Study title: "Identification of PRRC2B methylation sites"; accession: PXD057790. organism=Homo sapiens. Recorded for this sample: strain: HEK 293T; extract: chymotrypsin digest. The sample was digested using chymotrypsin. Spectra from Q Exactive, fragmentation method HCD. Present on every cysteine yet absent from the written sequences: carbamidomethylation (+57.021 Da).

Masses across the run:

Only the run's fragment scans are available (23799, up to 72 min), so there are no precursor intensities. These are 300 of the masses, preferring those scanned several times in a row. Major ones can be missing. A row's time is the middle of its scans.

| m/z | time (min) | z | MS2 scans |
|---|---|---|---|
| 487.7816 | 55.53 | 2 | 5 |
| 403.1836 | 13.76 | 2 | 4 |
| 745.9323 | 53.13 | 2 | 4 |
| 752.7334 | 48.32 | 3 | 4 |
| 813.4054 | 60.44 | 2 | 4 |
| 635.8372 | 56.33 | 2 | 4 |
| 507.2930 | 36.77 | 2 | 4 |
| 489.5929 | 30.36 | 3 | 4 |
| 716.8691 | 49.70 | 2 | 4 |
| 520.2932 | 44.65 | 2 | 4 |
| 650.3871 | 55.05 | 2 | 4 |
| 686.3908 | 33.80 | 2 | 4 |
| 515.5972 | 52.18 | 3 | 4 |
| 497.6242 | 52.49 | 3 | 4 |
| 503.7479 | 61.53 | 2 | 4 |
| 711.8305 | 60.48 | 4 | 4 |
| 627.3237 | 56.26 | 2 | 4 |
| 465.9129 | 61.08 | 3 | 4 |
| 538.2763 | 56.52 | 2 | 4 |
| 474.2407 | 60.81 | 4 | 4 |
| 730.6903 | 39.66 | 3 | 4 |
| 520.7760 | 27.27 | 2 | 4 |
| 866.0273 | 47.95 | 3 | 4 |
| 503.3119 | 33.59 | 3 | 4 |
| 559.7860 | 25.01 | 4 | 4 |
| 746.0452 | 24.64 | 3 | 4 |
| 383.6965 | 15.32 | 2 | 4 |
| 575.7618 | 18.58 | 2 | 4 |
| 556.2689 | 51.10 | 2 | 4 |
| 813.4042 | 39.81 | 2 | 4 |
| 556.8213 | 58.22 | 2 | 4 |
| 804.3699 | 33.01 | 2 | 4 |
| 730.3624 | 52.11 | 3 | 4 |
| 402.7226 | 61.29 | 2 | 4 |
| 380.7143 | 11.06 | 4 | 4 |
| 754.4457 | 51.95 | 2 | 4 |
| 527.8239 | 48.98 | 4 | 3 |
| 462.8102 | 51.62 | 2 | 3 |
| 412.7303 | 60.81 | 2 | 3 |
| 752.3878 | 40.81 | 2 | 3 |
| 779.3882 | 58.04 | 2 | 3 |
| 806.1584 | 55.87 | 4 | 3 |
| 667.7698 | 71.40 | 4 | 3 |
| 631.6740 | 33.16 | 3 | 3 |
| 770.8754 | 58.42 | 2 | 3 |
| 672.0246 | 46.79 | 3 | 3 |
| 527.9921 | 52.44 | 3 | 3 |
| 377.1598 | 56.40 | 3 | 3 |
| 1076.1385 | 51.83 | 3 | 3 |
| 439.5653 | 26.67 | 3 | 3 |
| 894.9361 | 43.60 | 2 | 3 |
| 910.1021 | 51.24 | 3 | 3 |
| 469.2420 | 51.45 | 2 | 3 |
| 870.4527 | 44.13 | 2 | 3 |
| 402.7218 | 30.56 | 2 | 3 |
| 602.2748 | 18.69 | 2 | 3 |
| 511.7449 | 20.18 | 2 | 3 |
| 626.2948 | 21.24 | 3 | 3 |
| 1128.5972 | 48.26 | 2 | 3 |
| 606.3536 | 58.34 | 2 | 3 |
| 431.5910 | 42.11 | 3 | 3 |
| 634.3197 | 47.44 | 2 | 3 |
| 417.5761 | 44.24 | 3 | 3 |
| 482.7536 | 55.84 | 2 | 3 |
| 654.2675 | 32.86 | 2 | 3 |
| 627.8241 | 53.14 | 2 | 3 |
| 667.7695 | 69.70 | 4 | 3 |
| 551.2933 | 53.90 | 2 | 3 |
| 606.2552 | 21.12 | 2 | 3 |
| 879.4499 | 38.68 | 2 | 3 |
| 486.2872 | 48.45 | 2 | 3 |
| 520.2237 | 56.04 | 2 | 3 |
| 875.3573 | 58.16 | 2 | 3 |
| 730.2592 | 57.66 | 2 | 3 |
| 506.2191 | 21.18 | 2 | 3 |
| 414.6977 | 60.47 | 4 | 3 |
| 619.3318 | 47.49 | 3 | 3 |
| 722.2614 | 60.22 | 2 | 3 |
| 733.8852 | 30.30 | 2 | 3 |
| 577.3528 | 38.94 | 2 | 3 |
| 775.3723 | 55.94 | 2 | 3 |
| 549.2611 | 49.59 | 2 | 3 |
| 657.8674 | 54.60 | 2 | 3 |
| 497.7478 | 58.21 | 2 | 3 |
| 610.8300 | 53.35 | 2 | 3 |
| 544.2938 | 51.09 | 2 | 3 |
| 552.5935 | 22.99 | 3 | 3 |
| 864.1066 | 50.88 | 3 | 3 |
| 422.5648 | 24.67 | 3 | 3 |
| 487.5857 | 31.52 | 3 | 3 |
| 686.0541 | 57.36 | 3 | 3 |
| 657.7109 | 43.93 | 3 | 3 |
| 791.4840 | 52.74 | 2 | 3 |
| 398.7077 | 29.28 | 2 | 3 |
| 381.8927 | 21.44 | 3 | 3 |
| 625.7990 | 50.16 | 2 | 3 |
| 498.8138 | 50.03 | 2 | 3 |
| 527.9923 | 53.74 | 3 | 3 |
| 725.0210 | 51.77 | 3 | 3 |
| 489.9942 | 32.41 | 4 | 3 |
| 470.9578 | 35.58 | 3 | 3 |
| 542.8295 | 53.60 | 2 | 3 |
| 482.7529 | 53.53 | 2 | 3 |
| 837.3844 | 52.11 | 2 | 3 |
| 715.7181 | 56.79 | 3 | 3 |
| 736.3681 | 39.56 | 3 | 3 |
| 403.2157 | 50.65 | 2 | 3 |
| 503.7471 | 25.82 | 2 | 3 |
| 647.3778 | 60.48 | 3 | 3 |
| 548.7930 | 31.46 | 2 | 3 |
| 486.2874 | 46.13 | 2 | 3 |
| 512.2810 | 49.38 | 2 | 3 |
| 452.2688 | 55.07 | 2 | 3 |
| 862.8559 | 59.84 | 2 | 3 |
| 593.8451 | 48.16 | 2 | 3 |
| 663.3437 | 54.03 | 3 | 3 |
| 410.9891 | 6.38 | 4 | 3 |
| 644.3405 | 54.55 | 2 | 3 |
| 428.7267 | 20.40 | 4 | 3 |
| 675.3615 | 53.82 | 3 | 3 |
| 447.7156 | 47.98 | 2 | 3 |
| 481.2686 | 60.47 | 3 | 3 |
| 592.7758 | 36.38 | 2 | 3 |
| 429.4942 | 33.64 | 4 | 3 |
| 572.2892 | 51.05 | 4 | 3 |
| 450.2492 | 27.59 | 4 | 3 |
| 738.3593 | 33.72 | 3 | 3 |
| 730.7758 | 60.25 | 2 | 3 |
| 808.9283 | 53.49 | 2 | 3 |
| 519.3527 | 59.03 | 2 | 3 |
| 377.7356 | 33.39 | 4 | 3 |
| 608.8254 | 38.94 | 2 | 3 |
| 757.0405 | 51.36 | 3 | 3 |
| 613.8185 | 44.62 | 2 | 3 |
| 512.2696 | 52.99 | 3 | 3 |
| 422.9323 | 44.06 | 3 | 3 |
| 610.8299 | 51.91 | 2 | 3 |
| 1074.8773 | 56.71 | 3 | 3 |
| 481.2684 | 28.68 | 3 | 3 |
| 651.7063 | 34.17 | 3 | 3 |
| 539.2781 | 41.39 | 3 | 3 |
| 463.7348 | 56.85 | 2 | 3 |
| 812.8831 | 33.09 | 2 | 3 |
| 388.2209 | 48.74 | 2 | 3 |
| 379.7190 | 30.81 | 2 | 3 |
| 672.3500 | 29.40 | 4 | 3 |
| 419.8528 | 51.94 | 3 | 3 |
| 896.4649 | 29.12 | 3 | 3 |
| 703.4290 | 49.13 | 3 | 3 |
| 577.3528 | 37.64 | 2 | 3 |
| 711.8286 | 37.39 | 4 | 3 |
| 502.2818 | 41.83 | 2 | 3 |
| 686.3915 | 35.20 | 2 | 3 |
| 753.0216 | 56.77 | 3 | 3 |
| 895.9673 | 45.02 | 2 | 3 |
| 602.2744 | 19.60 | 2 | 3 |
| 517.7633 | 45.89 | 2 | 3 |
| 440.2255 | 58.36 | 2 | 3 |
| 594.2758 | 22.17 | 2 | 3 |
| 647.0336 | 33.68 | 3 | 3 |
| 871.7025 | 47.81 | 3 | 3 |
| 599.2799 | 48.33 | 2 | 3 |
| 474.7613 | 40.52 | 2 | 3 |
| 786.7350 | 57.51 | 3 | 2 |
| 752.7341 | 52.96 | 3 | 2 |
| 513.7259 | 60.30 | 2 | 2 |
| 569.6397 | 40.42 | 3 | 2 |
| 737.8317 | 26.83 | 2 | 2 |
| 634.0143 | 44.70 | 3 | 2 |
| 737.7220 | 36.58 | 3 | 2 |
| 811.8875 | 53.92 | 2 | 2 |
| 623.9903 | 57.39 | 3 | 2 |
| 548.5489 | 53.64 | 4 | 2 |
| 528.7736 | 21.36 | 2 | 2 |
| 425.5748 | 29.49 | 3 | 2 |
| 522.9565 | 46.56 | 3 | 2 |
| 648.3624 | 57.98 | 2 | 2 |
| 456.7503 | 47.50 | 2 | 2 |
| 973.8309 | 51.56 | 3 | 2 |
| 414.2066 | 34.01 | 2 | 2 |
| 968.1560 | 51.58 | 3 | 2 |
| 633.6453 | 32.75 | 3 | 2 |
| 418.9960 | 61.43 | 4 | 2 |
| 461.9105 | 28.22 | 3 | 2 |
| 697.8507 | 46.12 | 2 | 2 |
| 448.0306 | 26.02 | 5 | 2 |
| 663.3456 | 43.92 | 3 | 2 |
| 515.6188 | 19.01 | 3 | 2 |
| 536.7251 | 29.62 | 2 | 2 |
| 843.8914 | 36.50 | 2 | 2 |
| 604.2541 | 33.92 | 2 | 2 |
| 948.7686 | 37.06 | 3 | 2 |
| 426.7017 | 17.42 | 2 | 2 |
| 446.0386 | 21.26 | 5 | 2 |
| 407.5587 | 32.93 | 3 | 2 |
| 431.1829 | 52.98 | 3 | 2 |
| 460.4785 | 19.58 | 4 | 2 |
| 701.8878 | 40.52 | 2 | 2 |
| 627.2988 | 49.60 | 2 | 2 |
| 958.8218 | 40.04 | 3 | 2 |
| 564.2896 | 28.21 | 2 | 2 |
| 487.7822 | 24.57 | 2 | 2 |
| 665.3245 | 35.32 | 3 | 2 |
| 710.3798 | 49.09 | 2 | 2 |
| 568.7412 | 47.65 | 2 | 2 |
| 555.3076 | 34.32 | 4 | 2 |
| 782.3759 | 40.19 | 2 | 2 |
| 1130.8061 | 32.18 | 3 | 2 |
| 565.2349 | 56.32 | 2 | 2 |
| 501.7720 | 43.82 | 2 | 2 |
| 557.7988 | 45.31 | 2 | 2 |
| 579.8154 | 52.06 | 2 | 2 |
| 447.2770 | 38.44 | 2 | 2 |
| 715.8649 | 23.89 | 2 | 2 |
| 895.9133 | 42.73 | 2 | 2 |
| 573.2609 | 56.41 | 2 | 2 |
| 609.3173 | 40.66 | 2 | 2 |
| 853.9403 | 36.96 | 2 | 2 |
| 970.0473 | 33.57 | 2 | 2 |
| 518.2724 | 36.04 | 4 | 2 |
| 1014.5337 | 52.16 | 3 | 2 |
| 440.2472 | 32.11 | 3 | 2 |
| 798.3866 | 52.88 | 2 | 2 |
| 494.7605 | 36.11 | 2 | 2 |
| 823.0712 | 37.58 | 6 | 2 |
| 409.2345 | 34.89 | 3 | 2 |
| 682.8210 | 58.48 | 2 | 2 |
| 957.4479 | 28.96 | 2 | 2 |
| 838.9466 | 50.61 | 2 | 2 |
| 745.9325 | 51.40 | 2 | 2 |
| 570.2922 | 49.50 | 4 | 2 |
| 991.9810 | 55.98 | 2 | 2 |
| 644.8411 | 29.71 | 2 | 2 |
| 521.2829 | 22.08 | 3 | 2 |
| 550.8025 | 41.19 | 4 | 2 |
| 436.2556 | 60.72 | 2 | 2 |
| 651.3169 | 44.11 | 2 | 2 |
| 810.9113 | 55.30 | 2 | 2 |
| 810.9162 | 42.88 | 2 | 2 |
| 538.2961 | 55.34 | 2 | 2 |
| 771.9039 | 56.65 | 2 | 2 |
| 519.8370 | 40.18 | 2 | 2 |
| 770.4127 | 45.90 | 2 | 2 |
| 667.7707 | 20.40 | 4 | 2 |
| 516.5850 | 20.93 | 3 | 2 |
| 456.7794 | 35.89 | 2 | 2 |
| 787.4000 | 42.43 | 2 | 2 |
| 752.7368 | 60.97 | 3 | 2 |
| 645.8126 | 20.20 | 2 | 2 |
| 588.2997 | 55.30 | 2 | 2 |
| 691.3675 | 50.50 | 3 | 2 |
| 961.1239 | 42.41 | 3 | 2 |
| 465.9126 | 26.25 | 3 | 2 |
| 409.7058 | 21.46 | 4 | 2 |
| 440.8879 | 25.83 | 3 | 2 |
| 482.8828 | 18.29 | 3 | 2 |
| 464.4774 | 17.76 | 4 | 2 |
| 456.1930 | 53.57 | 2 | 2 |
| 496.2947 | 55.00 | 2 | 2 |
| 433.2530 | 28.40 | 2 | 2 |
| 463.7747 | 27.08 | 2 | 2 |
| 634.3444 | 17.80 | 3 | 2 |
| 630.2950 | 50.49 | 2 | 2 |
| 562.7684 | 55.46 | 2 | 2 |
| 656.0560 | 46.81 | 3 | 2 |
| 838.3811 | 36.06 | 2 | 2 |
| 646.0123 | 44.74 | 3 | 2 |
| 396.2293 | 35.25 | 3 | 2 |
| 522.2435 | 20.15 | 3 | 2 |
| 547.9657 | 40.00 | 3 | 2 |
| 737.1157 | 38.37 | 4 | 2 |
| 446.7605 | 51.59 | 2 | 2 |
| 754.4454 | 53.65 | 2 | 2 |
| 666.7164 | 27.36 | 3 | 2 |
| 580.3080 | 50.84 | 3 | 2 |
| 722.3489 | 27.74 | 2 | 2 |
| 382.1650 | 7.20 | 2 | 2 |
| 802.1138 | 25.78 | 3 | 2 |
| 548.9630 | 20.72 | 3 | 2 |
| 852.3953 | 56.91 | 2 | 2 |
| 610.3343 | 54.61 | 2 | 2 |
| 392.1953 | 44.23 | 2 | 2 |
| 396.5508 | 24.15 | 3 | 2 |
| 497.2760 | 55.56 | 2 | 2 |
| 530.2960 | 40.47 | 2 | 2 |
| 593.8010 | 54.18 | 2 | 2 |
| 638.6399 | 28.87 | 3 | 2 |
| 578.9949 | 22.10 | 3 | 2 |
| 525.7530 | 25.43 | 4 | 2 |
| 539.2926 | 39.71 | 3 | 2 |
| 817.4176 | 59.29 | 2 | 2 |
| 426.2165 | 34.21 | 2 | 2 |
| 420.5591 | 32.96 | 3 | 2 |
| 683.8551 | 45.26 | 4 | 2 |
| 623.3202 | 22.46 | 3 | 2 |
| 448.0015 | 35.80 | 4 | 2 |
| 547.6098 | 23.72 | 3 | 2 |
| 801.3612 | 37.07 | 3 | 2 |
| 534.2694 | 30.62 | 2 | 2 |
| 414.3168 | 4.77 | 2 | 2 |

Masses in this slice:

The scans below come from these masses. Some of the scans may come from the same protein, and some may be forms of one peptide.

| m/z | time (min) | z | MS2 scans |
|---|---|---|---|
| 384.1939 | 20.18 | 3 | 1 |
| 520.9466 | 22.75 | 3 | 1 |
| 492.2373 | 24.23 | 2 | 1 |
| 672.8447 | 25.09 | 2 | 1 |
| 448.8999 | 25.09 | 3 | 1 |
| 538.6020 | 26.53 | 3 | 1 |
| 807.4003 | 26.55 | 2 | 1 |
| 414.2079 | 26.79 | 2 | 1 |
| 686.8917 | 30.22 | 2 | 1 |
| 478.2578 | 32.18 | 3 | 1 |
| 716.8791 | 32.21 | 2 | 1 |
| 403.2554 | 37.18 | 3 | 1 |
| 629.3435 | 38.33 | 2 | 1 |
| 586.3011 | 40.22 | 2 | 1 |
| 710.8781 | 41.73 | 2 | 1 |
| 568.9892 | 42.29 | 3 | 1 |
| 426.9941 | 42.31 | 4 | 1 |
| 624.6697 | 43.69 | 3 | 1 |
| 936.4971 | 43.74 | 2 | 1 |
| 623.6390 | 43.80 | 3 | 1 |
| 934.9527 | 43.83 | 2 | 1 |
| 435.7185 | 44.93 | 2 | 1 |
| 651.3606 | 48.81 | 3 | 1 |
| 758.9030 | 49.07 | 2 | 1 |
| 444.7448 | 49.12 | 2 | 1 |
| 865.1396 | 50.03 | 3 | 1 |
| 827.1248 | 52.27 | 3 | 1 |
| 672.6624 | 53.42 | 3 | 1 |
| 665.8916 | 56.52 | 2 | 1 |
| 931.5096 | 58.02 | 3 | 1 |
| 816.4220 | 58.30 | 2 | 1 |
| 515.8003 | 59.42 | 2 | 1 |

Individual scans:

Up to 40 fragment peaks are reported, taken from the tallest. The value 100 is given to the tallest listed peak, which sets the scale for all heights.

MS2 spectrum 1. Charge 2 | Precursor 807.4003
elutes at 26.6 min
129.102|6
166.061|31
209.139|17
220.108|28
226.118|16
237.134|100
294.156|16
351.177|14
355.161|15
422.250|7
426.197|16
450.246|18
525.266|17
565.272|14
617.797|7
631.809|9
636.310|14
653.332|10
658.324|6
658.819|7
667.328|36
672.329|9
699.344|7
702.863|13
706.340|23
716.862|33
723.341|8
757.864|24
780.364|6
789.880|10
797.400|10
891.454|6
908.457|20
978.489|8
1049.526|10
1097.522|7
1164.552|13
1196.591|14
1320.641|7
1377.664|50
Assignment: VHGGVDASGKPQEAVY
Match confidence: 0.99
From: Ras GTPase-activating protein-binding protein 2 (G3BP2, Q9UN86)
Interpreted peaks:
y6: 706.340
y8: 891.454
y9: 978.489
y10: 1049.526
y10^2: 525.266
y11: 1164.552
y13: 1320.641
y14: 1377.664
y15^2: 757.864
b2: 237.134
b3: 294.156
b4: 351.177
b5: 450.246
b6: 565.272
b7: 636.310
b8: 723.341
b9: 780.364
b10: 908.457
b13^2: 631.809
b14^2: 667.328
b15^2: 716.862
b14-H2O^2: 658.324
b14-NH3^2: 658.819
a2: 209.139
a5: 422.250
internal PQ: 226.118
internal PQE: 355.161
internal PQEA: 426.197

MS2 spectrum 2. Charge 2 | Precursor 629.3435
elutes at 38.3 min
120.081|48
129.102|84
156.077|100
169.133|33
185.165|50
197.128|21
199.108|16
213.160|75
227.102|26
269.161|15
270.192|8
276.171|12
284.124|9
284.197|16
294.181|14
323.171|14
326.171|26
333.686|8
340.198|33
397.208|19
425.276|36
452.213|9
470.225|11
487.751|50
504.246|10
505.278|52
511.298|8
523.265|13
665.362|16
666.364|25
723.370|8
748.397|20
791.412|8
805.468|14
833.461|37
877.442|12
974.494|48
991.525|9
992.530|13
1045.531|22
Assignment: VLAPEGSVPNKF
Match confidence: 0.99
From: Ras GTPase-activating protein-binding protein 2 (G3BP2, Q9UN86)
Interpreted peaks:
y2: 294.181
y4: 505.278
y7: 748.397
y8: 877.442
y9: 974.494
y9^2: 487.751
y10: 1045.531
y10^2: 523.265
b2: 213.160
b3: 284.197
y2-H2O: 276.171
a2: 185.165
internal VP-CO: 169.133
internal VP: 197.128
internal PE-CO: 199.108
internal PE: 227.102
internal PEG: 284.124
internal PNK: 340.198
internal PEGSV: 470.225
imm F: 120.081

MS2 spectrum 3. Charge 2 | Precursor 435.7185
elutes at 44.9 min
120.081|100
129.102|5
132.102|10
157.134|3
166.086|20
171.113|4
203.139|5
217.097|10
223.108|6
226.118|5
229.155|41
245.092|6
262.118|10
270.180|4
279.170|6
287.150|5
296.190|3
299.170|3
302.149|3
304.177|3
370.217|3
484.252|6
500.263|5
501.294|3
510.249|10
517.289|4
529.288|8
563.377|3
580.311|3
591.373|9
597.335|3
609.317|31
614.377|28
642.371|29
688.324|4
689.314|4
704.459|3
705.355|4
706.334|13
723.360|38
Assignment: FNVRMGF
Match confidence: 0.99
From: Protein lin-28 homolog A (LIN28A, Q9H9Z2) (or a close relative)
Interpreted peaks:
y1: 166.086
y2: 223.108
y4: 510.249
y5: 609.317
y6: 723.360
b2: 262.118
b4: 517.289
b6: 705.355
y6-NH3: 706.334
b2-NH3: 245.092
b4-NH3: 500.263
b6-NH3: 688.324
internal NVR: 370.217
imm F: 120.081

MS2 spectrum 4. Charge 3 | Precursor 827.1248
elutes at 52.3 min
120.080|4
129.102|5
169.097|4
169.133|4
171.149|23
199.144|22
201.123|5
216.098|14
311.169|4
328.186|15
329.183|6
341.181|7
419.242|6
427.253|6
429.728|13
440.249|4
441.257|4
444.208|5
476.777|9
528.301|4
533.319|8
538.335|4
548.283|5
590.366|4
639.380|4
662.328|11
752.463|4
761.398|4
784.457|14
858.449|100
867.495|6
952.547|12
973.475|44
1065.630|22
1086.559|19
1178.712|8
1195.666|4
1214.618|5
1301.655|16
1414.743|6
Assignment: VVEVTKQPAIISQLDPVNERML
Match confidence: 0.99
From: ATP-dependent RNA helicase A (DHX9, Q08211)
Interpreted peaks:
y3: 419.242
y4: 548.283
y5: 662.328
y6: 761.398
y7: 858.449
y7^2: 429.728
y8: 973.475
y9: 1086.559
y10: 1214.618
y11: 1301.655
y12: 1414.743
b2: 199.144
b3: 328.186
b4: 427.253
b5: 528.301
b7: 784.457
b8^2: 441.257
b9: 952.547
b9^2: 476.777
b10: 1065.630
b10^2: 533.319
b11: 1178.712
a2: 171.149
internal PA: 169.097
internal VT: 201.123
internal SQ: 216.098
internal PVN: 311.169
internal ISQ: 329.183
internal SQLD: 444.208

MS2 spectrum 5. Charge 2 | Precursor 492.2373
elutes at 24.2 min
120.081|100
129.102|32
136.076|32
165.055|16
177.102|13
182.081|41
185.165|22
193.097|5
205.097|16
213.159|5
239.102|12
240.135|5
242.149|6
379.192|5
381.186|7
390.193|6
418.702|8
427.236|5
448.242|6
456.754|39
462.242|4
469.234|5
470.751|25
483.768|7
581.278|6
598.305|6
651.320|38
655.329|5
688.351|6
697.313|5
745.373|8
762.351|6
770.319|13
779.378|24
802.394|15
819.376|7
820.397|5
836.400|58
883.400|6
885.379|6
Assignment: FGQGR[Dimethyl]GGGGY
Match confidence: 0.85
From: ATP-dependent RNA helicase A (DHX9, Q08211)
Interpreted peaks:
y1: 182.081
y2: 239.102
y7: 651.320
y8: 779.378
y8^2: 390.193
y9: 836.400
y9^2: 418.702
b2: 205.097
b7: 688.351
b8: 745.373
b9: 802.394
y8-NH3: 762.351
y9-NH3: 819.376
a2: 177.102
imm F: 120.081
imm Y: 136.076

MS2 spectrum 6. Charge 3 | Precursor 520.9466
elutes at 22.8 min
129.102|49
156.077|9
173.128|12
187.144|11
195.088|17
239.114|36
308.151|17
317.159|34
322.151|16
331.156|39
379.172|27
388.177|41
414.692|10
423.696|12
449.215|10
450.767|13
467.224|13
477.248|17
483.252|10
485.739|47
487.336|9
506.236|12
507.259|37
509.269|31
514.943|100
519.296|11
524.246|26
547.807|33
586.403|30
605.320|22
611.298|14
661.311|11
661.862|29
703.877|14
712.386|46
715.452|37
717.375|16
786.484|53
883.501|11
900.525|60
Assignment: unassigned

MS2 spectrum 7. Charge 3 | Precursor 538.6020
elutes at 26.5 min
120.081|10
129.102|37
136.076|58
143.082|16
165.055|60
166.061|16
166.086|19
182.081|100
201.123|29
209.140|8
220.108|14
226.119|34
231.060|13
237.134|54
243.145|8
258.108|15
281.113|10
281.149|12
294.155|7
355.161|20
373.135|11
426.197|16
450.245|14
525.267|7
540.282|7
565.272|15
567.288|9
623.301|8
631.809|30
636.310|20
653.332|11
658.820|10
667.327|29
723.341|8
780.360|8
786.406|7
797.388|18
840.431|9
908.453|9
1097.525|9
The same neutral mass as scan 1, in a different charge state and at about the same time. Shared peaks include that scan's b6, b7, b8, b9, b10, b13^2, b14^2 and y10^2.
Assignment: VHGGVDASGKPQEAVY
Match confidence: 0.99
From: Ras GTPase-activating protein-binding protein 2 (G3BP2, Q9UN86)
Interpreted peaks:
y1: 182.081
y2: 281.149
y10^2: 525.267
b2: 237.134
b3: 294.155
b5: 450.245
b6: 565.272
b7: 636.310
b8: 723.341
b9: 780.360
b10: 908.453
b12^2: 567.288
b13^2: 631.809
b14^2: 667.327
b13-NH3^2: 623.301
b14-NH3^2: 658.820
a2: 209.140
internal PQ: 226.119
internal QE: 258.108
internal PQE: 355.161
internal PQEA: 426.197
imm Y: 136.076

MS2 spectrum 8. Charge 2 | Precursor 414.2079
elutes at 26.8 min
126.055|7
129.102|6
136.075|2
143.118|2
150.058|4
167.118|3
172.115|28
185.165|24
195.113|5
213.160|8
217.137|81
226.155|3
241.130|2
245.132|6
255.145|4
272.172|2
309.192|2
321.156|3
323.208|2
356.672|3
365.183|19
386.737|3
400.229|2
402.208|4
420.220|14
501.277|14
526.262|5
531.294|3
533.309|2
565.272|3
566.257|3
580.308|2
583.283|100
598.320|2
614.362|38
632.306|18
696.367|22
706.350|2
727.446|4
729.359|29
Assignment: MIGSTRY
Match confidence: 0.99
From: ATP-dependent RNA helicase A (DHX9, Q08211)
Interpreted peaks:
y4: 526.262
y5: 583.283
y6: 696.367
b2: 245.132
y2-NH3: 321.156
y5-H2O: 565.272
y5-NH3: 566.257
a2: 217.137
internal GSTR: 402.208
imm Y: 136.075

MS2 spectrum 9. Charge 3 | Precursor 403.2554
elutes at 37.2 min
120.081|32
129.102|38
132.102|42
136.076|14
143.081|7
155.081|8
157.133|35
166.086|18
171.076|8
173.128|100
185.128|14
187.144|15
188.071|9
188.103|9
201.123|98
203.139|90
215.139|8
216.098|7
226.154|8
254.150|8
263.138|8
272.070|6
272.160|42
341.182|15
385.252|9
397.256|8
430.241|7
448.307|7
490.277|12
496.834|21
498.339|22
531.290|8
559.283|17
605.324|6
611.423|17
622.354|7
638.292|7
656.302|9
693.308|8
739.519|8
Assignment: NTPGVKIIRPL
Match confidence: 0.99
From: Acyl-CoA dehydrogenase family member 11 (ACAD11, Q709F0)
Interpreted peaks:
y1: 132.102
y3: 385.252
y4: 498.339
y5: 611.423
y6: 739.519
y8^2: 448.307
y9^2: 496.834
b2: 216.098
a2: 188.103
prec-H2O^3: 397.256

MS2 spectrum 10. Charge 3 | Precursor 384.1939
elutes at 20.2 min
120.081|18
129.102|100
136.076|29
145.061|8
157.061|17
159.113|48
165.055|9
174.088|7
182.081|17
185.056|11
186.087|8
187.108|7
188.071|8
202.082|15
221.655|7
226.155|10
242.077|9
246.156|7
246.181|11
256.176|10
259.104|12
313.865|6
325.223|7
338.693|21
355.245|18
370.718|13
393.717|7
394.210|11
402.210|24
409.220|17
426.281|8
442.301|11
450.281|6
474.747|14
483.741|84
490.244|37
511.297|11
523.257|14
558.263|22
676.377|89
Assignment: SNSGQPERKF selected as M+1
Match confidence: 0.80
From: Ras GTPase-activating protein-binding protein 2 (G3BP2, Q9UN86), if the peptide is right
Interpreted peaks:
y3: 450.281
y5: 676.377
y5^2: 338.693
y8^2: 474.747
b2: 202.082
y6-H2O^2: 393.717
y6-NH3^2: 394.210
y9-NH3^2: 523.257
b2-NH3: 185.056
b9-H2O^2: 483.741
a2: 174.088
internal NSG: 259.104
internal PERK: 511.297
imm F: 120.081

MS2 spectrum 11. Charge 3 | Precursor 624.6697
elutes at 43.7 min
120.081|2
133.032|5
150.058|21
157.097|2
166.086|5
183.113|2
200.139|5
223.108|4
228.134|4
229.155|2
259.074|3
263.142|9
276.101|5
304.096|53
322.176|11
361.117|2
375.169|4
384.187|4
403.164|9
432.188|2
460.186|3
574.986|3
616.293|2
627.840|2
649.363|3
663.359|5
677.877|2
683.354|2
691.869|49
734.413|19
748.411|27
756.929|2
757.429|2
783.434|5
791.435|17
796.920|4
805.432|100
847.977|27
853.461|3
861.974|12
Assignment: NMIRQISRPSAAGINLM
Match confidence: 0.98
From: ATP-dependent RNA helicase A (DHX9, Q08211)
Interpreted peaks:
y1: 150.058
y2: 263.142
b11^2: 627.840
b12^2: 663.359
b13^2: 691.869
b14^2: 748.411
b15^2: 805.432
b16^2: 861.974
b13-NH3^2: 683.354
b15-NH3^2: 796.920
b16-NH3^2: 853.461
internal IN-CO: 200.139
internal IN: 228.134
internal PSAAG: 384.187

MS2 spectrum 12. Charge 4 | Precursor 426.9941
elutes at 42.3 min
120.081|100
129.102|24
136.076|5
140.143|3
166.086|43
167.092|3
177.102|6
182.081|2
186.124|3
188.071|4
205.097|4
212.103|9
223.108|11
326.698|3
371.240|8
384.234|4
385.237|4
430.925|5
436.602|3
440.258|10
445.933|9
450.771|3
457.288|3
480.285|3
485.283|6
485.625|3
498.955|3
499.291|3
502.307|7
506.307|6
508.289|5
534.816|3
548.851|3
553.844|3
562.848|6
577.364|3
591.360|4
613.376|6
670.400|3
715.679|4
Assignment: RINTKGVGGKLPNFGF
Match confidence: 0.99
From: Ras GTPase-activating protein-binding protein 2 (G3BP2, Q9UN86)
Interpreted peaks:
y1: 166.086
y2: 223.108
b3: 384.234
b4: 485.283
b5: 613.376
b6: 670.400
b7^2: 385.237
b10^2: 506.307
b11^2: 562.848
b13^3: 445.933
y2-H2O: 205.097
b6-H2O^2: 326.698
b11-H2O^2: 553.844
a4: 457.288
internal KG: 186.124
internal PN: 212.103
imm F: 120.081

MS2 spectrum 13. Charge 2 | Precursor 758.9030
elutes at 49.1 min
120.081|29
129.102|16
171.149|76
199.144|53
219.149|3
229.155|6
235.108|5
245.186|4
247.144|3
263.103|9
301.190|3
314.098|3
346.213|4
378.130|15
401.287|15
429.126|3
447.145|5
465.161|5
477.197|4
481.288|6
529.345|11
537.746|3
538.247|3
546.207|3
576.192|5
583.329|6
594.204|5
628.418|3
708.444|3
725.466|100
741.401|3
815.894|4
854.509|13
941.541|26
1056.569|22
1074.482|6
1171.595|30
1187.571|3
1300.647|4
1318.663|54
Assignment: VVFDDSEPVQRIL
Match confidence: 0.99
From: Ras GTPase-activating protein-binding protein 2 (G3BP2, Q9UN86)
Interpreted peaks:
y2: 245.186
y3: 401.287
y4: 529.345
y5: 628.418
y6: 725.466
y7: 854.509
y8: 941.541
y9: 1056.569
y10: 1171.595
y11: 1318.663
b2: 199.144
b3: 346.213
y6-NH3: 708.444
y11-H2O: 1300.647
a2: 171.149
internal VF-CO: 219.149
internal FD-CO: 235.108
internal VF: 247.144
internal FD: 263.103
internal FDD: 378.130
internal FDDS: 465.161
internal VFDD: 477.197
internal PVQR: 481.288
imm F: 120.081

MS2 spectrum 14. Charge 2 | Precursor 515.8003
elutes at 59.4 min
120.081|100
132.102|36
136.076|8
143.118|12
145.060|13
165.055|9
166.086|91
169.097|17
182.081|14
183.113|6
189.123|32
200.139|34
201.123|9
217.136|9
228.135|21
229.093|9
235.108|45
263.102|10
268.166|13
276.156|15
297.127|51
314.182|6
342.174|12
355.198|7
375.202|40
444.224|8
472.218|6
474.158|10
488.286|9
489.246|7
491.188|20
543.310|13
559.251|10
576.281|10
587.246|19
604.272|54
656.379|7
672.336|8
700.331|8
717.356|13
Assignment: NLFLPAVSGL
Match confidence: 0.99
From: Acyl-CoA dehydrogenase family member 11 (ACAD11, Q709F0)
Interpreted peaks:
y1: 132.102
y2: 189.123
y3: 276.156
y6: 543.310
b2: 228.135
b3: 375.202
b4: 488.286
b6: 656.379
a2: 200.139
internal PAV: 268.166
internal PAVS: 355.198
imm F: 120.081

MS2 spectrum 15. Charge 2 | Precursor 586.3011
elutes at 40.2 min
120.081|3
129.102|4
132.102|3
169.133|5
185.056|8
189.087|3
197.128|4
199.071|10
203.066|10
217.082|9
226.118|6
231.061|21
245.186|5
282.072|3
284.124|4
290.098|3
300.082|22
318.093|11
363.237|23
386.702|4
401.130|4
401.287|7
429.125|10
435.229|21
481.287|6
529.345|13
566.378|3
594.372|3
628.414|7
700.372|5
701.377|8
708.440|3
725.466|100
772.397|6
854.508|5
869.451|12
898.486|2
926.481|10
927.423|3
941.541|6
Against scan 13, the neutral mass is about 345.20 Da lighter. Recurring here: scan 13's y2, y3, y4, y5, y6, y7 and y8.
Assignment: DDSEPVQRIL
Match confidence: 0.99
From: Ras GTPase-activating protein-binding protein 2 (G3BP2, Q9UN86)
Interpreted peaks:
y1: 132.102
y2: 245.186
y3: 401.287
y4: 529.345
y5: 628.414
y6: 725.466
y6^2: 363.237
y7: 854.508
y8: 941.541
b2: 231.061
b3: 318.093
b8: 927.423
y6-NH3: 708.440
b3-H2O: 300.082
b4-H2O: 429.125
a2: 203.066
a3: 290.098
internal PV-CO: 169.133
internal SE-CO: 189.087
internal PV: 197.128
internal SE-H2O: 199.071
internal SE: 217.082
internal PVQR: 481.287
internal PVQRI: 594.372

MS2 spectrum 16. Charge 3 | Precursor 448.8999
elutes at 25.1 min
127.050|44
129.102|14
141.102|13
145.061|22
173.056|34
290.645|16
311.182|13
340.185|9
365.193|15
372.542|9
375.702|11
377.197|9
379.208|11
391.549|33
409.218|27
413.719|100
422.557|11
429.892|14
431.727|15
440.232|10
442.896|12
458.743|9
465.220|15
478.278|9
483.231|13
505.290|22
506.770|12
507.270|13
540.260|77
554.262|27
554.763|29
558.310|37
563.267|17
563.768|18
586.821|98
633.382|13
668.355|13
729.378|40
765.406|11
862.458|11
Assignment: GDGPRPPKMARY
Match confidence: 0.99
From: ATP-dependent RNA helicase A (DHX9, Q08211)
Interpreted peaks:
y3: 409.218
y4: 540.260
y5: 668.355
y6: 765.406
y7: 862.458
y9^2: 558.310
y9^3: 372.542
y10^2: 586.821
y10^3: 391.549
y11^3: 429.892
b2: 173.056
b5: 483.231
b6^2: 290.645
b5-H2O: 465.220
a2: 145.061
prec-H2O^3: 442.896
internal GPR: 311.182

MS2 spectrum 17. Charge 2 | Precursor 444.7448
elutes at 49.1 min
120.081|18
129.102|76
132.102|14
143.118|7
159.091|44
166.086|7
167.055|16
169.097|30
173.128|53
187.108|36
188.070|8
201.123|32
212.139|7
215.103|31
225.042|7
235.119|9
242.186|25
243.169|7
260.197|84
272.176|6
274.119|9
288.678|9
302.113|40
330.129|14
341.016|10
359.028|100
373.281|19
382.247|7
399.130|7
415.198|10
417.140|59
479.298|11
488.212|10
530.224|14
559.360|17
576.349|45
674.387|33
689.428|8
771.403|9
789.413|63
Assignment: VDDWIKL
Match confidence: 0.99
From: ATP-dependent RNA helicase A (DHX9, Q08211)
Interpreted peaks:
y1: 132.102
y2: 260.197
y3: 373.281
y4: 559.360
y5: 674.387
y6: 789.413
b2: 215.103
b3: 330.129
y2-H2O: 242.186
y2-NH3: 243.169
y6-H2O: 771.403
a2: 187.108
internal DWI: 415.198
internal DDW: 417.140
internal DDWI: 530.224
imm W: 159.091

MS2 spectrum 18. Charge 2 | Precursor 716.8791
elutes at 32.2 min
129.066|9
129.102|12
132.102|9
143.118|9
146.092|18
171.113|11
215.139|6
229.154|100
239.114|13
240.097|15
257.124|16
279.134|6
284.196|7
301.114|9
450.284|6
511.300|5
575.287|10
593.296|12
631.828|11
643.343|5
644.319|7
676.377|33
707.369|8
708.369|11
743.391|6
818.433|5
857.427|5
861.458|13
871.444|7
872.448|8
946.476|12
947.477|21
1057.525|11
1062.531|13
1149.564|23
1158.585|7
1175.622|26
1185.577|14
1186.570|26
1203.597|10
Assignment: GLLSNSGQPERKF
Match confidence: 0.99
From: Ras GTPase-activating protein-binding protein 2 (G3BP2, Q9UN86)
Interpreted peaks:
y3: 450.284
y5: 676.377
y7: 861.458
y9: 1062.531
y10: 1149.564
y10^2: 575.287
y11^2: 631.828
b2: 171.113
b3: 284.196
a2: 143.118
prec-NH3^2: 708.369
internal PERK: 511.300

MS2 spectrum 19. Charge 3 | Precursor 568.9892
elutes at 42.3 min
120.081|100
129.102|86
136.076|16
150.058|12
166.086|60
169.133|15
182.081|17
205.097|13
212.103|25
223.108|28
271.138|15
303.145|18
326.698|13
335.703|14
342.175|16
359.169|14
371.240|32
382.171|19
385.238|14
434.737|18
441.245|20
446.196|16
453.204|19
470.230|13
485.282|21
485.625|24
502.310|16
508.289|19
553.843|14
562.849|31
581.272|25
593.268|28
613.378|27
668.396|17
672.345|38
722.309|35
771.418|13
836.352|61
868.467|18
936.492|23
The same neutral mass as scan 12, at another charge and at about the same time. Shared peaks include that scan's b4, b5, b7^2, b11^2, y1 and y2.
Assignment: RINTKGVGGKLPNFGF
Match confidence: 0.99
From: Ras GTPase-activating protein-binding protein 2 (G3BP2, Q9UN86)
Interpreted peaks:
y1: 166.086
y2: 223.108
y5: 581.272
y9: 936.492
y13^3: 441.245
b4: 485.282
b5: 613.378
b6^2: 335.703
b7^2: 385.238
b11^2: 562.849
b13^2: 668.396
y2-H2O: 205.097
b6-H2O^2: 326.698
b11-H2O^2: 553.843
internal GVGG: 271.138
imm F: 120.081
Probably co-isolated: RSDSFENPVLQQHF (3+), giving y2 303.145, b3 359.169, b4 446.196, b5 593.268, y5 672.345, b6 722.309, y6 771.418, b7 836.352, y7 868.467

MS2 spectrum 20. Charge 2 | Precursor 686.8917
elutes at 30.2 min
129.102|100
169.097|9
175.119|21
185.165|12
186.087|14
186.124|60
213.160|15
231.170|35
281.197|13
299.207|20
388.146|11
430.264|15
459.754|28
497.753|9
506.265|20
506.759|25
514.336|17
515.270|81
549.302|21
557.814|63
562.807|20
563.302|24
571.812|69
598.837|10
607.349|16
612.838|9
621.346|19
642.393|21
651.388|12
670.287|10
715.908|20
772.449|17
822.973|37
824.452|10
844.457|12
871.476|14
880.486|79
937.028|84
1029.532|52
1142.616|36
Assignment: ASKKVQSDGQIVL
Match confidence: 0.99
From: ATP-dependent RNA helicase A (DHX9, Q08211)
Interpreted peaks:
y2: 231.170
b5: 514.336
b6: 642.393
b8: 844.457
b10: 1029.532
b10^2: 515.270
b11: 1142.616
b11^2: 571.812
b12^2: 621.346
y2-H2O: 213.160
b10-H2O^2: 506.265
b10-NH3^2: 506.759
b11-H2O^2: 562.807
b11-NH3^2: 563.302
b12-NH3^2: 612.838
internal QSDG: 388.146

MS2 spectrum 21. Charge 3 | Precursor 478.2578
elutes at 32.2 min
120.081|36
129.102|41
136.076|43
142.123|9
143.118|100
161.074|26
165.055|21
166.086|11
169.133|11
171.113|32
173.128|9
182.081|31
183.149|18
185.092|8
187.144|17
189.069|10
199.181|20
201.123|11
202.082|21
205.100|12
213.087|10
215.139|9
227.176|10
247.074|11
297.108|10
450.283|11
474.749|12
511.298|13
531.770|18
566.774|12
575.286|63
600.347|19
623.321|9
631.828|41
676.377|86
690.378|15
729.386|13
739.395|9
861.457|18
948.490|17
Same neutral mass as scan 18, in a different charge state and at about the same time. Shared peaks include that scan's b2, y3, y5, y7, y10^2 and y11^2.
Assignment: GLLSNSGQPERKF
Match confidence: 0.99
From: Ras GTPase-activating protein-binding protein 2 (G3BP2, Q9UN86)
Interpreted peaks:
y1: 166.086
y3: 450.283
y5: 676.377
y7: 861.457
y8: 948.490
y8^2: 474.749
y9^2: 531.770
y10^2: 575.286
y11^2: 631.828
b2: 171.113
y10-NH3^2: 566.774
y11-NH3^2: 623.321
a2: 143.118
internal LS-CO: 173.128
internal LL-CO: 199.181
internal LS: 201.123
internal SN: 202.082
internal LL: 227.176
internal PERK: 511.298
imm F: 120.081

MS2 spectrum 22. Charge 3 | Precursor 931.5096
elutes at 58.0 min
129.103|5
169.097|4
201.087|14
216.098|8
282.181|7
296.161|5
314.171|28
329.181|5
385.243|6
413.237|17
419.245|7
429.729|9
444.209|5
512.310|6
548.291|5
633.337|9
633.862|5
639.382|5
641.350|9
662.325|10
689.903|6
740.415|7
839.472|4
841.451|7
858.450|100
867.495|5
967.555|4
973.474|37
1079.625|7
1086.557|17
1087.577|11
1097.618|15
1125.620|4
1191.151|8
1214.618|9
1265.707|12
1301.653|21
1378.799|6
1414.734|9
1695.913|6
Relative to scan 4, the neutral mass is about 313.15 Da heavier. Shared peaks include scan 4's y5, y7, y7^2, y8, y9, y10, y11 and y12. Moved by the same mass: scan 4's b2 to 512.310 (b5 here), b3 to 641.350 (b6 here), b4 to 740.415 (b7 here), b7 to 1097.618 (b10 here), b9 to 1265.707 (b12 here).
Assignment: EALVVEVTKQPAIISQLDPVNERML
Match confidence: 0.99
From: ATP-dependent RNA helicase A (DHX9, Q08211)
Interpreted peaks:
y3: 419.245
y4: 548.291
y5: 662.325
y7: 858.450
y7^2: 429.729
y8: 973.474
y9: 1086.557
y10: 1214.618
y11: 1301.653
y12: 1414.734
y15: 1695.913
b2: 201.087
b3: 314.171
b4: 413.237
b5: 512.310
b6: 641.350
b7: 740.415
b10: 1097.618
b12: 1265.707
b13: 1378.799
b13^2: 689.903
b3-H2O: 296.161
b10-H2O: 1079.625
a4: 385.243
internal PA: 169.097
internal SQ: 216.098
internal PAI: 282.181
internal ISQ: 329.181
internal SQLD: 444.209

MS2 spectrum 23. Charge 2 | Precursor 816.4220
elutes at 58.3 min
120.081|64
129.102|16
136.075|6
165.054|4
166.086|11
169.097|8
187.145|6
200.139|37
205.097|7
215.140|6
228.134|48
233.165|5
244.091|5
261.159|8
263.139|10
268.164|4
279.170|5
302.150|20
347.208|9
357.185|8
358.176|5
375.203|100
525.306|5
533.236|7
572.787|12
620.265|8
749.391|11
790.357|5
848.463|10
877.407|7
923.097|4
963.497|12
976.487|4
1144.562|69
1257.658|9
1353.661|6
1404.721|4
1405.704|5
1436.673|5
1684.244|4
Relative to scan 14, this peptide measures about 601.24 Da heavier. Shared peaks include that scan's b2 and b3. Moved by the same mass: scan 14's y3 to 877.407 (y8 here), y6 to 1144.562 (y11 here).
Assignment: NLFLPAVSGLSHVDY
Match confidence: 0.99
From: Acyl-CoA dehydrogenase family member 11 (ACAD11, Q709F0)
Interpreted peaks:
y4: 533.236
y5: 620.265
y8: 877.407
y9: 976.487
y11: 1144.562
y11^2: 572.787
y12: 1257.658
y13: 1404.721
b2: 228.134
b3: 375.203
b3-NH3: 358.176
a2: 200.139
a3: 347.208
internal PA: 169.097
internal LF-CO: 233.165
internal LF: 261.159
internal PAV: 268.164
internal PAVSGL: 525.306
imm F: 120.081
imm Y: 136.075

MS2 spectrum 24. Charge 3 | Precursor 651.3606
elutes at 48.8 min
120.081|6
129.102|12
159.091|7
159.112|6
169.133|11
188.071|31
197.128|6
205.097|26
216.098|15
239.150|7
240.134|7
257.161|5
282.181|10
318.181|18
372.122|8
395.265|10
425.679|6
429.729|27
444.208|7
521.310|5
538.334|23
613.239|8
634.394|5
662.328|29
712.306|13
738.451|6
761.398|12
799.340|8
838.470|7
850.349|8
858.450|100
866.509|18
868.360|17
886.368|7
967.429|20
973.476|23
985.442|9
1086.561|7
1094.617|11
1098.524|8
Compared with scan 4, the neutral mass is about 527.29 Da lighter. The peaks in common include that scan's y5, y6, y7, y7^2, y8 and y9. Moved by the same mass: that scan's b7 to 257.161 (b2 here), b10 to 538.334 (b5 here).
Assignment: KQPAIISQLDPVNERML
Match confidence: 0.99
From: ATP-dependent RNA helicase A (DHX9, Q08211)
Interpreted peaks:
y5: 662.328
y6: 761.398
y7: 858.450
y7^2: 429.729
y8: 973.476
y9: 1086.561
b2: 257.161
b5: 538.334
b7: 738.451
b8: 866.509
b10: 1094.617
b2-H2O: 239.150
b2-NH3: 240.134
b2-H2O^2: 120.081
b5-NH3: 521.310
b6-NH3: 634.394
internal PV-CO: 169.133
internal PV: 197.128
internal SQ: 216.098
internal PAI: 282.181
internal PAII: 395.265
internal SQLD: 444.208

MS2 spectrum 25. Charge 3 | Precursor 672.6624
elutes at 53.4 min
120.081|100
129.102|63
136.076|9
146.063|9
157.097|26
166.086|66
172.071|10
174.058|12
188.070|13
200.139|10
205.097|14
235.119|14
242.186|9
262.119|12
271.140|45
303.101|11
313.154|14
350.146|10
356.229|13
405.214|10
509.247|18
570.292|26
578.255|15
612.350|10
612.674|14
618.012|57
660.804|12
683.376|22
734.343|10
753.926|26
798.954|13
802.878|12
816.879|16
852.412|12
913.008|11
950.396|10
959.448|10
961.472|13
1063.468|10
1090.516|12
Assignment: VGNLPHDIDENELKEFF
Match confidence: 0.99
From: Ras GTPase-activating protein-binding protein 2 (G3BP2, Q9UN86)
Interpreted peaks:
y1: 166.086
y2: 313.154
y4: 570.292
y5: 683.376
y13^2: 816.879
b2: 157.097
b3: 271.140
b9: 961.472
b10: 1090.516
b15^2: 852.412
a2: 129.102
internal GN: 172.071
internal PH: 235.119
internal LK: 242.186
internal PHD: 350.146
internal KEF: 405.214
internal PHDID: 578.255
imm F: 120.081

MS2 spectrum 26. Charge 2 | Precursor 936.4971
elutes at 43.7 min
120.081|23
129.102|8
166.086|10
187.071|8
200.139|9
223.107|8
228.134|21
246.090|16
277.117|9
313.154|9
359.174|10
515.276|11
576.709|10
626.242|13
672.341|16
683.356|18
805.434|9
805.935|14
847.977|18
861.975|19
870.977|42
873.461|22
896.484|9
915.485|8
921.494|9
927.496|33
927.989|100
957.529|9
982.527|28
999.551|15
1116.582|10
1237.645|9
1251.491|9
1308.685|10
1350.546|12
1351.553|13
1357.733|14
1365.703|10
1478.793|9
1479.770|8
Assignment: NMIRQISRPSAAGINLM
Match confidence: 0.90
From: ATP-dependent RNA helicase A (DHX9, Q08211)
Interpreted peaks:
y11: 1116.582
y13: 1357.733
b2: 246.090
b3: 359.174
b4: 515.276
b8: 999.551
b15^2: 805.434
b16^2: 861.975
y7-NH3: 672.341
b8-NH3: 982.527
b11-NH3: 1237.645
b12-NH3: 1308.685
b13-NH3: 1365.703
b13-NH3^2: 683.356
b14-NH3: 1478.793
prec-H2O^2: 927.496
prec-NH3^2: 927.989
internal IN-CO: 200.139
internal IN: 228.134
b15^2+i: 805.935

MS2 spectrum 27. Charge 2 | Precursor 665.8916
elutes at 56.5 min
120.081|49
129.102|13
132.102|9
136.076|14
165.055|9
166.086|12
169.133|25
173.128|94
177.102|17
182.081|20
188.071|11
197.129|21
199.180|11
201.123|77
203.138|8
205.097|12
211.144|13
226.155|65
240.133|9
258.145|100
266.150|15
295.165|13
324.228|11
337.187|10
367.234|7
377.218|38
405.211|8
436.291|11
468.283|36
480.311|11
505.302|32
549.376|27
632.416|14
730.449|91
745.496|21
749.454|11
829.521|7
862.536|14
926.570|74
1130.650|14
Assignment: SIGFPVPKPILY
Match confidence: 0.99
From: Acyl-CoA dehydrogenase family member 11 (ACAD11, Q709F0)
Interpreted peaks:
y1: 182.081
y2: 295.165
y4: 505.302
y6: 730.449
y7: 829.521
y8: 926.570
y10: 1130.650
b2: 201.123
b3: 258.145
b4: 405.211
b3-H2O: 240.133
a2: 173.128
a4: 377.218
internal PV-CO: 169.133
internal GF-CO: 177.102
internal PV: 197.129
internal GF: 205.097
internal PI: 211.144
internal PK: 226.155
internal PIL: 324.228
internal PKPI: 436.291
internal PKPIL: 549.376
internal PVPKPI: 632.416
imm F: 120.081
imm Y: 136.076

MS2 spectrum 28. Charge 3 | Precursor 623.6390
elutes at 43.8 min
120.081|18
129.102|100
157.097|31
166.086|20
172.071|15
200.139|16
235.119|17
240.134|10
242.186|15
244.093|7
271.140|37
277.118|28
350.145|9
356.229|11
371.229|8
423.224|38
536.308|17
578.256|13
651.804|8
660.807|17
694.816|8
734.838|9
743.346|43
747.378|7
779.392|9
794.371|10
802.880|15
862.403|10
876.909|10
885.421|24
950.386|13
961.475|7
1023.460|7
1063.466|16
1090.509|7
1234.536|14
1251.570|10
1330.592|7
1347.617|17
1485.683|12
Compared with scan 25, this peptide measures about 147.07 Da lighter. The peaks in common include that scan's b2, b3, b9, b10 and y1. Moved by the same mass, divided by the ion's charge: that scan's y4 to 423.224 (y3 here), y5 to 536.308 (y4 here), y13^2 to 743.346 (y12^2 here).
Assignment: VGNLPHDIDENELKEF
Match confidence: 0.99
From: Ras GTPase-activating protein-binding protein 2 (G3BP2, Q9UN86)
Interpreted peaks:
y1: 166.086
y3: 423.224
y4: 536.308
y6: 779.392
y8: 1023.460
y10: 1251.570
y11^2: 694.816
y12: 1485.683
y12^2: 743.346
y15^2: 885.421
b2: 157.097
b3: 271.140
b9: 961.475
b10: 1090.509
y2-H2O: 277.118
y10-NH3: 1234.536
y12-NH3^2: 734.838
y15-NH3^2: 876.909
a2: 129.102
internal GN: 172.071
internal PH: 235.119
internal LK: 242.186
internal EN: 244.093
internal PHD: 350.145
internal ELK: 371.229
internal PHDID: 578.256
imm F: 120.081

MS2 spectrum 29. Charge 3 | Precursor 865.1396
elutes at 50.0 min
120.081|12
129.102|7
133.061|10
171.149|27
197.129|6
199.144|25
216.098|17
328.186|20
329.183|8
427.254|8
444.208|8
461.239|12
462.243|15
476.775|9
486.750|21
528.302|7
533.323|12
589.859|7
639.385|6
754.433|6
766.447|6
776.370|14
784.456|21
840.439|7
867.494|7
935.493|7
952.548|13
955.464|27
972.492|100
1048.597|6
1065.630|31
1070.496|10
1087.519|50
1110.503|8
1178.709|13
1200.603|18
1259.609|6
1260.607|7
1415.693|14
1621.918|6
Compared with scan 4, this peptide measures about 114.04 Da heavier. Shared peaks include scan 4's b4, b5, b7, b9, b9^2, b10, b10^2 and b11. Moved by the same mass, divided by the ion's charge: that scan's y5 to 776.370 (y6 here), y7 to 972.492 (y8 here), y7^2 to 486.750 (y8^2 here), y8 to 1087.519 (y9 here), y9 to 1200.603 (y10 here).
Assignment: VVEVTKQPAIISQLDPVNERMLN
Match confidence: 0.99
From: ATP-dependent RNA helicase A (DHX9, Q08211)
Interpreted peaks:
y1: 133.061
y6: 776.370
y8: 972.492
y8^2: 486.750
y9: 1087.519
y10: 1200.603
y12: 1415.693
b2: 199.144
b3: 328.186
b4: 427.254
b5: 528.302
b7: 784.456
b9: 952.548
b9^2: 476.775
b10: 1065.630
b10^2: 533.323
b11: 1178.709
b11^2: 589.859
b15: 1621.918
y8-NH3: 955.464
y9-NH3: 1070.496
b7-H2O: 766.447
b10-NH3: 1048.597
a2: 171.149
internal PV: 197.129
internal SQ: 216.098
internal ISQ: 329.183
internal SQLD: 444.208

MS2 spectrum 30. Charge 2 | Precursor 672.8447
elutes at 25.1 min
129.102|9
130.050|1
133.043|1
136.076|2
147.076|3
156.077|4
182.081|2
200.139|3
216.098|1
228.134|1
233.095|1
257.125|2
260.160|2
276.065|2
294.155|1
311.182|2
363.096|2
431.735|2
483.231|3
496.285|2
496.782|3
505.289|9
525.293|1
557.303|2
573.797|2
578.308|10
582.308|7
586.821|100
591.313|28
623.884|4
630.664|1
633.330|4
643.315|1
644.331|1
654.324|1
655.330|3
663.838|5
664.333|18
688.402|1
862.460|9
Same neutral mass as scan 16, in a different charge state and at about the same time. The peaks in common include that scan's b5, y7 and y10^2.
Assignment: GDGPRPPKMARY
Match confidence: 0.90
From: ATP-dependent RNA helicase A (DHX9, Q08211)
Interpreted peaks:
y1: 182.081
y7: 862.460
y7^2: 431.735
y10^2: 586.821
y11^2: 644.331
b5: 483.231
b11^2: 582.308
y10-NH3^2: 578.308
b11-NH3^2: 573.797
prec-H2O^2: 663.838
prec-NH3^2: 664.333
internal GPR: 311.182
imm Y: 136.076

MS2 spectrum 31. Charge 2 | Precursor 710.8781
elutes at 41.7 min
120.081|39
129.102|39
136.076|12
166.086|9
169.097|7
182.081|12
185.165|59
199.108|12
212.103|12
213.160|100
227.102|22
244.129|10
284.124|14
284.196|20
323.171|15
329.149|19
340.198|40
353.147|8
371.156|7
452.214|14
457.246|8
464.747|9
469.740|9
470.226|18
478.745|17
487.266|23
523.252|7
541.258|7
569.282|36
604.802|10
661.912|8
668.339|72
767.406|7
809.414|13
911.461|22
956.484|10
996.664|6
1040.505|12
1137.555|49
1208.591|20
Compared with scan 2, this peptide measures about 163.07 Da heavier. Recurring here: that scan's b2 and b3. Shifted by that mass: that scan's y2 to 457.246 (y3 here), y4 to 668.339 (y5 here), y7 to 911.461 (y8 here), y8 to 1040.505 (y9 here), y9 to 1137.555 (y10 here).
Assignment: VLAPEGSVPNKFY
Match confidence: 0.99
From: Ras GTPase-activating protein-binding protein 2 (G3BP2, Q9UN86)
Interpreted peaks:
y1: 182.081
y2: 329.149
y3: 457.246
y5: 668.339
y6: 767.406
y8: 911.461
y9: 1040.505
y10: 1137.555
y10^2: 569.282
y11: 1208.591
y11^2: 604.802
b2: 213.160
b3: 284.196
a2: 185.165
internal AP: 169.097
internal PE-CO: 199.108
internal PN: 212.103
internal PE: 227.102
internal GSV: 244.129
internal PEG: 284.124
internal PNK: 340.198
internal PEGS: 371.156
internal PEGSV: 470.226
internal PNKF: 487.266
imm F: 120.081
imm Y: 136.076

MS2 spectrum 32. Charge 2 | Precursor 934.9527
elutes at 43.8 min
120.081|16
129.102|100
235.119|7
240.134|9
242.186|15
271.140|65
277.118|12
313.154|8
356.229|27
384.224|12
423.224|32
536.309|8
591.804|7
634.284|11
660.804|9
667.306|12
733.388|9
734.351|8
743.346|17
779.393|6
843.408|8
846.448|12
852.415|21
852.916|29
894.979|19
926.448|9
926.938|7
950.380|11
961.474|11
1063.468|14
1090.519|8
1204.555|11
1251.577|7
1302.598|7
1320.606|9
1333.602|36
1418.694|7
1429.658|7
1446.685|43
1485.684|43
Same neutral mass as scan 28, in a different charge state and at about the same time. Recurring here: scan 28's b9, b10, y3, y4, y6, y10, y12 and y12^2.
Assignment: VGNLPHDIDENELKEF
Match confidence: 0.99
From: Ras GTPase-activating protein-binding protein 2 (G3BP2, Q9UN86)
Interpreted peaks:
y3: 423.224
y4: 536.309
y6: 779.393
y10: 1251.577
y12: 1485.684
y12^2: 743.346
b3: 271.140
b4: 384.224
b8: 846.448
b9: 961.474
b10: 1090.519
b11: 1204.555
b12: 1333.602
b12^2: 667.306
b13: 1446.685
b15^2: 852.415
y2-H2O: 277.118
b13-NH3: 1429.658
b15-H2O^2: 843.408
a2: 129.102
a4: 356.229
a13: 1418.694
prec-NH3^2: 926.448
internal PH: 235.119
internal LK: 242.186
imm F: 120.081
b15^2+i: 852.916

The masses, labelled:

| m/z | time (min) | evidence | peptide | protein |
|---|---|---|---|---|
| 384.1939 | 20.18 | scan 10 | SNSGQPERKF selected as M+1 (uncertain) | G3BP2, if the peptide is right |
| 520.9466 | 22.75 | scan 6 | unknown | - |
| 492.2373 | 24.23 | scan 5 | FGQGR[Dimethyl]GGGGY | DHX9 |
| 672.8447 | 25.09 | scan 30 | GDGPRPPKMARY | DHX9 |
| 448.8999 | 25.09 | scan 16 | GDGPRPPKMARY | DHX9 |
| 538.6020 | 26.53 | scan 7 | VHGGVDASGKPQEAVY | G3BP2 |
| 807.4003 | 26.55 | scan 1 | VHGGVDASGKPQEAVY | G3BP2 |
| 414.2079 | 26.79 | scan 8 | MIGSTRY | DHX9 |
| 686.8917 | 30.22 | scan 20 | ASKKVQSDGQIVL | DHX9 |
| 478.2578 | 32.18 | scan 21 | GLLSNSGQPERKF | G3BP2 |
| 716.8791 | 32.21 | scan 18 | GLLSNSGQPERKF | G3BP2 |
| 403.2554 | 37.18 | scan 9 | NTPGVKIIRPL | ACAD11 |
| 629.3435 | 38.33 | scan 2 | VLAPEGSVPNKF | G3BP2 |
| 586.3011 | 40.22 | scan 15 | DDSEPVQRIL | G3BP2 |
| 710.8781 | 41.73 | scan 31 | VLAPEGSVPNKFY | G3BP2 |
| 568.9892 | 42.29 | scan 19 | RINTKGVGGKLPNFGF | G3BP2 |
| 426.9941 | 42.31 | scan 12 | RINTKGVGGKLPNFGF | G3BP2 |
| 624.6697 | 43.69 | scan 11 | NMIRQISRPSAAGINLM | DHX9 |
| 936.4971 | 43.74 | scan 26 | NMIRQISRPSAAGINLM | DHX9 |
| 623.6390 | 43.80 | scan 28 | VGNLPHDIDENELKEF | G3BP2 |
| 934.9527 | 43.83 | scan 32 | VGNLPHDIDENELKEF | G3BP2 |
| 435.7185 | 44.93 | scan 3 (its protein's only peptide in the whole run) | FNVRMGF | LIN28A (or a close relative) (rests on one peptide) |
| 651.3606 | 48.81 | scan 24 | KQPAIISQLDPVNERML | DHX9 |
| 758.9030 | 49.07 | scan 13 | VVFDDSEPVQRIL | G3BP2 |
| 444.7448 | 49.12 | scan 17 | VDDWIKL | DHX9 |
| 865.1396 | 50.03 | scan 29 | VVEVTKQPAIISQLDPVNERMLN | DHX9 |
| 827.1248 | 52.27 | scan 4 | VVEVTKQPAIISQLDPVNERML | DHX9 |
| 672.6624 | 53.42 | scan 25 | VGNLPHDIDENELKEFF | G3BP2 |
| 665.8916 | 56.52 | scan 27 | SIGFPVPKPILY | ACAD11 |
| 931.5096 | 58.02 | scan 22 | EALVVEVTKQPAIISQLDPVNERML | DHX9 |
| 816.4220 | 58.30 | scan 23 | NLFLPAVSGLSHVDY | ACAD11 |
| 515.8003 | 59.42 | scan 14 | NLFLPAVSGL | ACAD11 |

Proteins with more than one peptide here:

- Scans 1, 2, 7, 12, 13, 15, 18, 19, 21, 25, 28, 31 and 32: 9 peptides of Ras GTPase-activating protein-binding protein 2 (G3BP2, Q9UN86). These scans cover residues 41-56, 96-108, 113-125, 335-351 and 361-389 of its 482 residues. Scan 10 may belong here too.
- Scans 4, 5, 8, 11, 16, 17, 20, 22, 24, 26, 29 and 30: 10 peptides of ATP-dependent RNA helicase A (DHX9, Q08211). These scans cover residues 1071-1090, 1108-1167 and 1261-1270 of its 1270 residues.
- Scans 9, 14, 23 and 27: 4 peptides of Acyl-CoA dehydrogenase family member 11 (ACAD11, Q709F0). These scans cover residues 96-107, 435-449 and 575-585 of its 780 residues.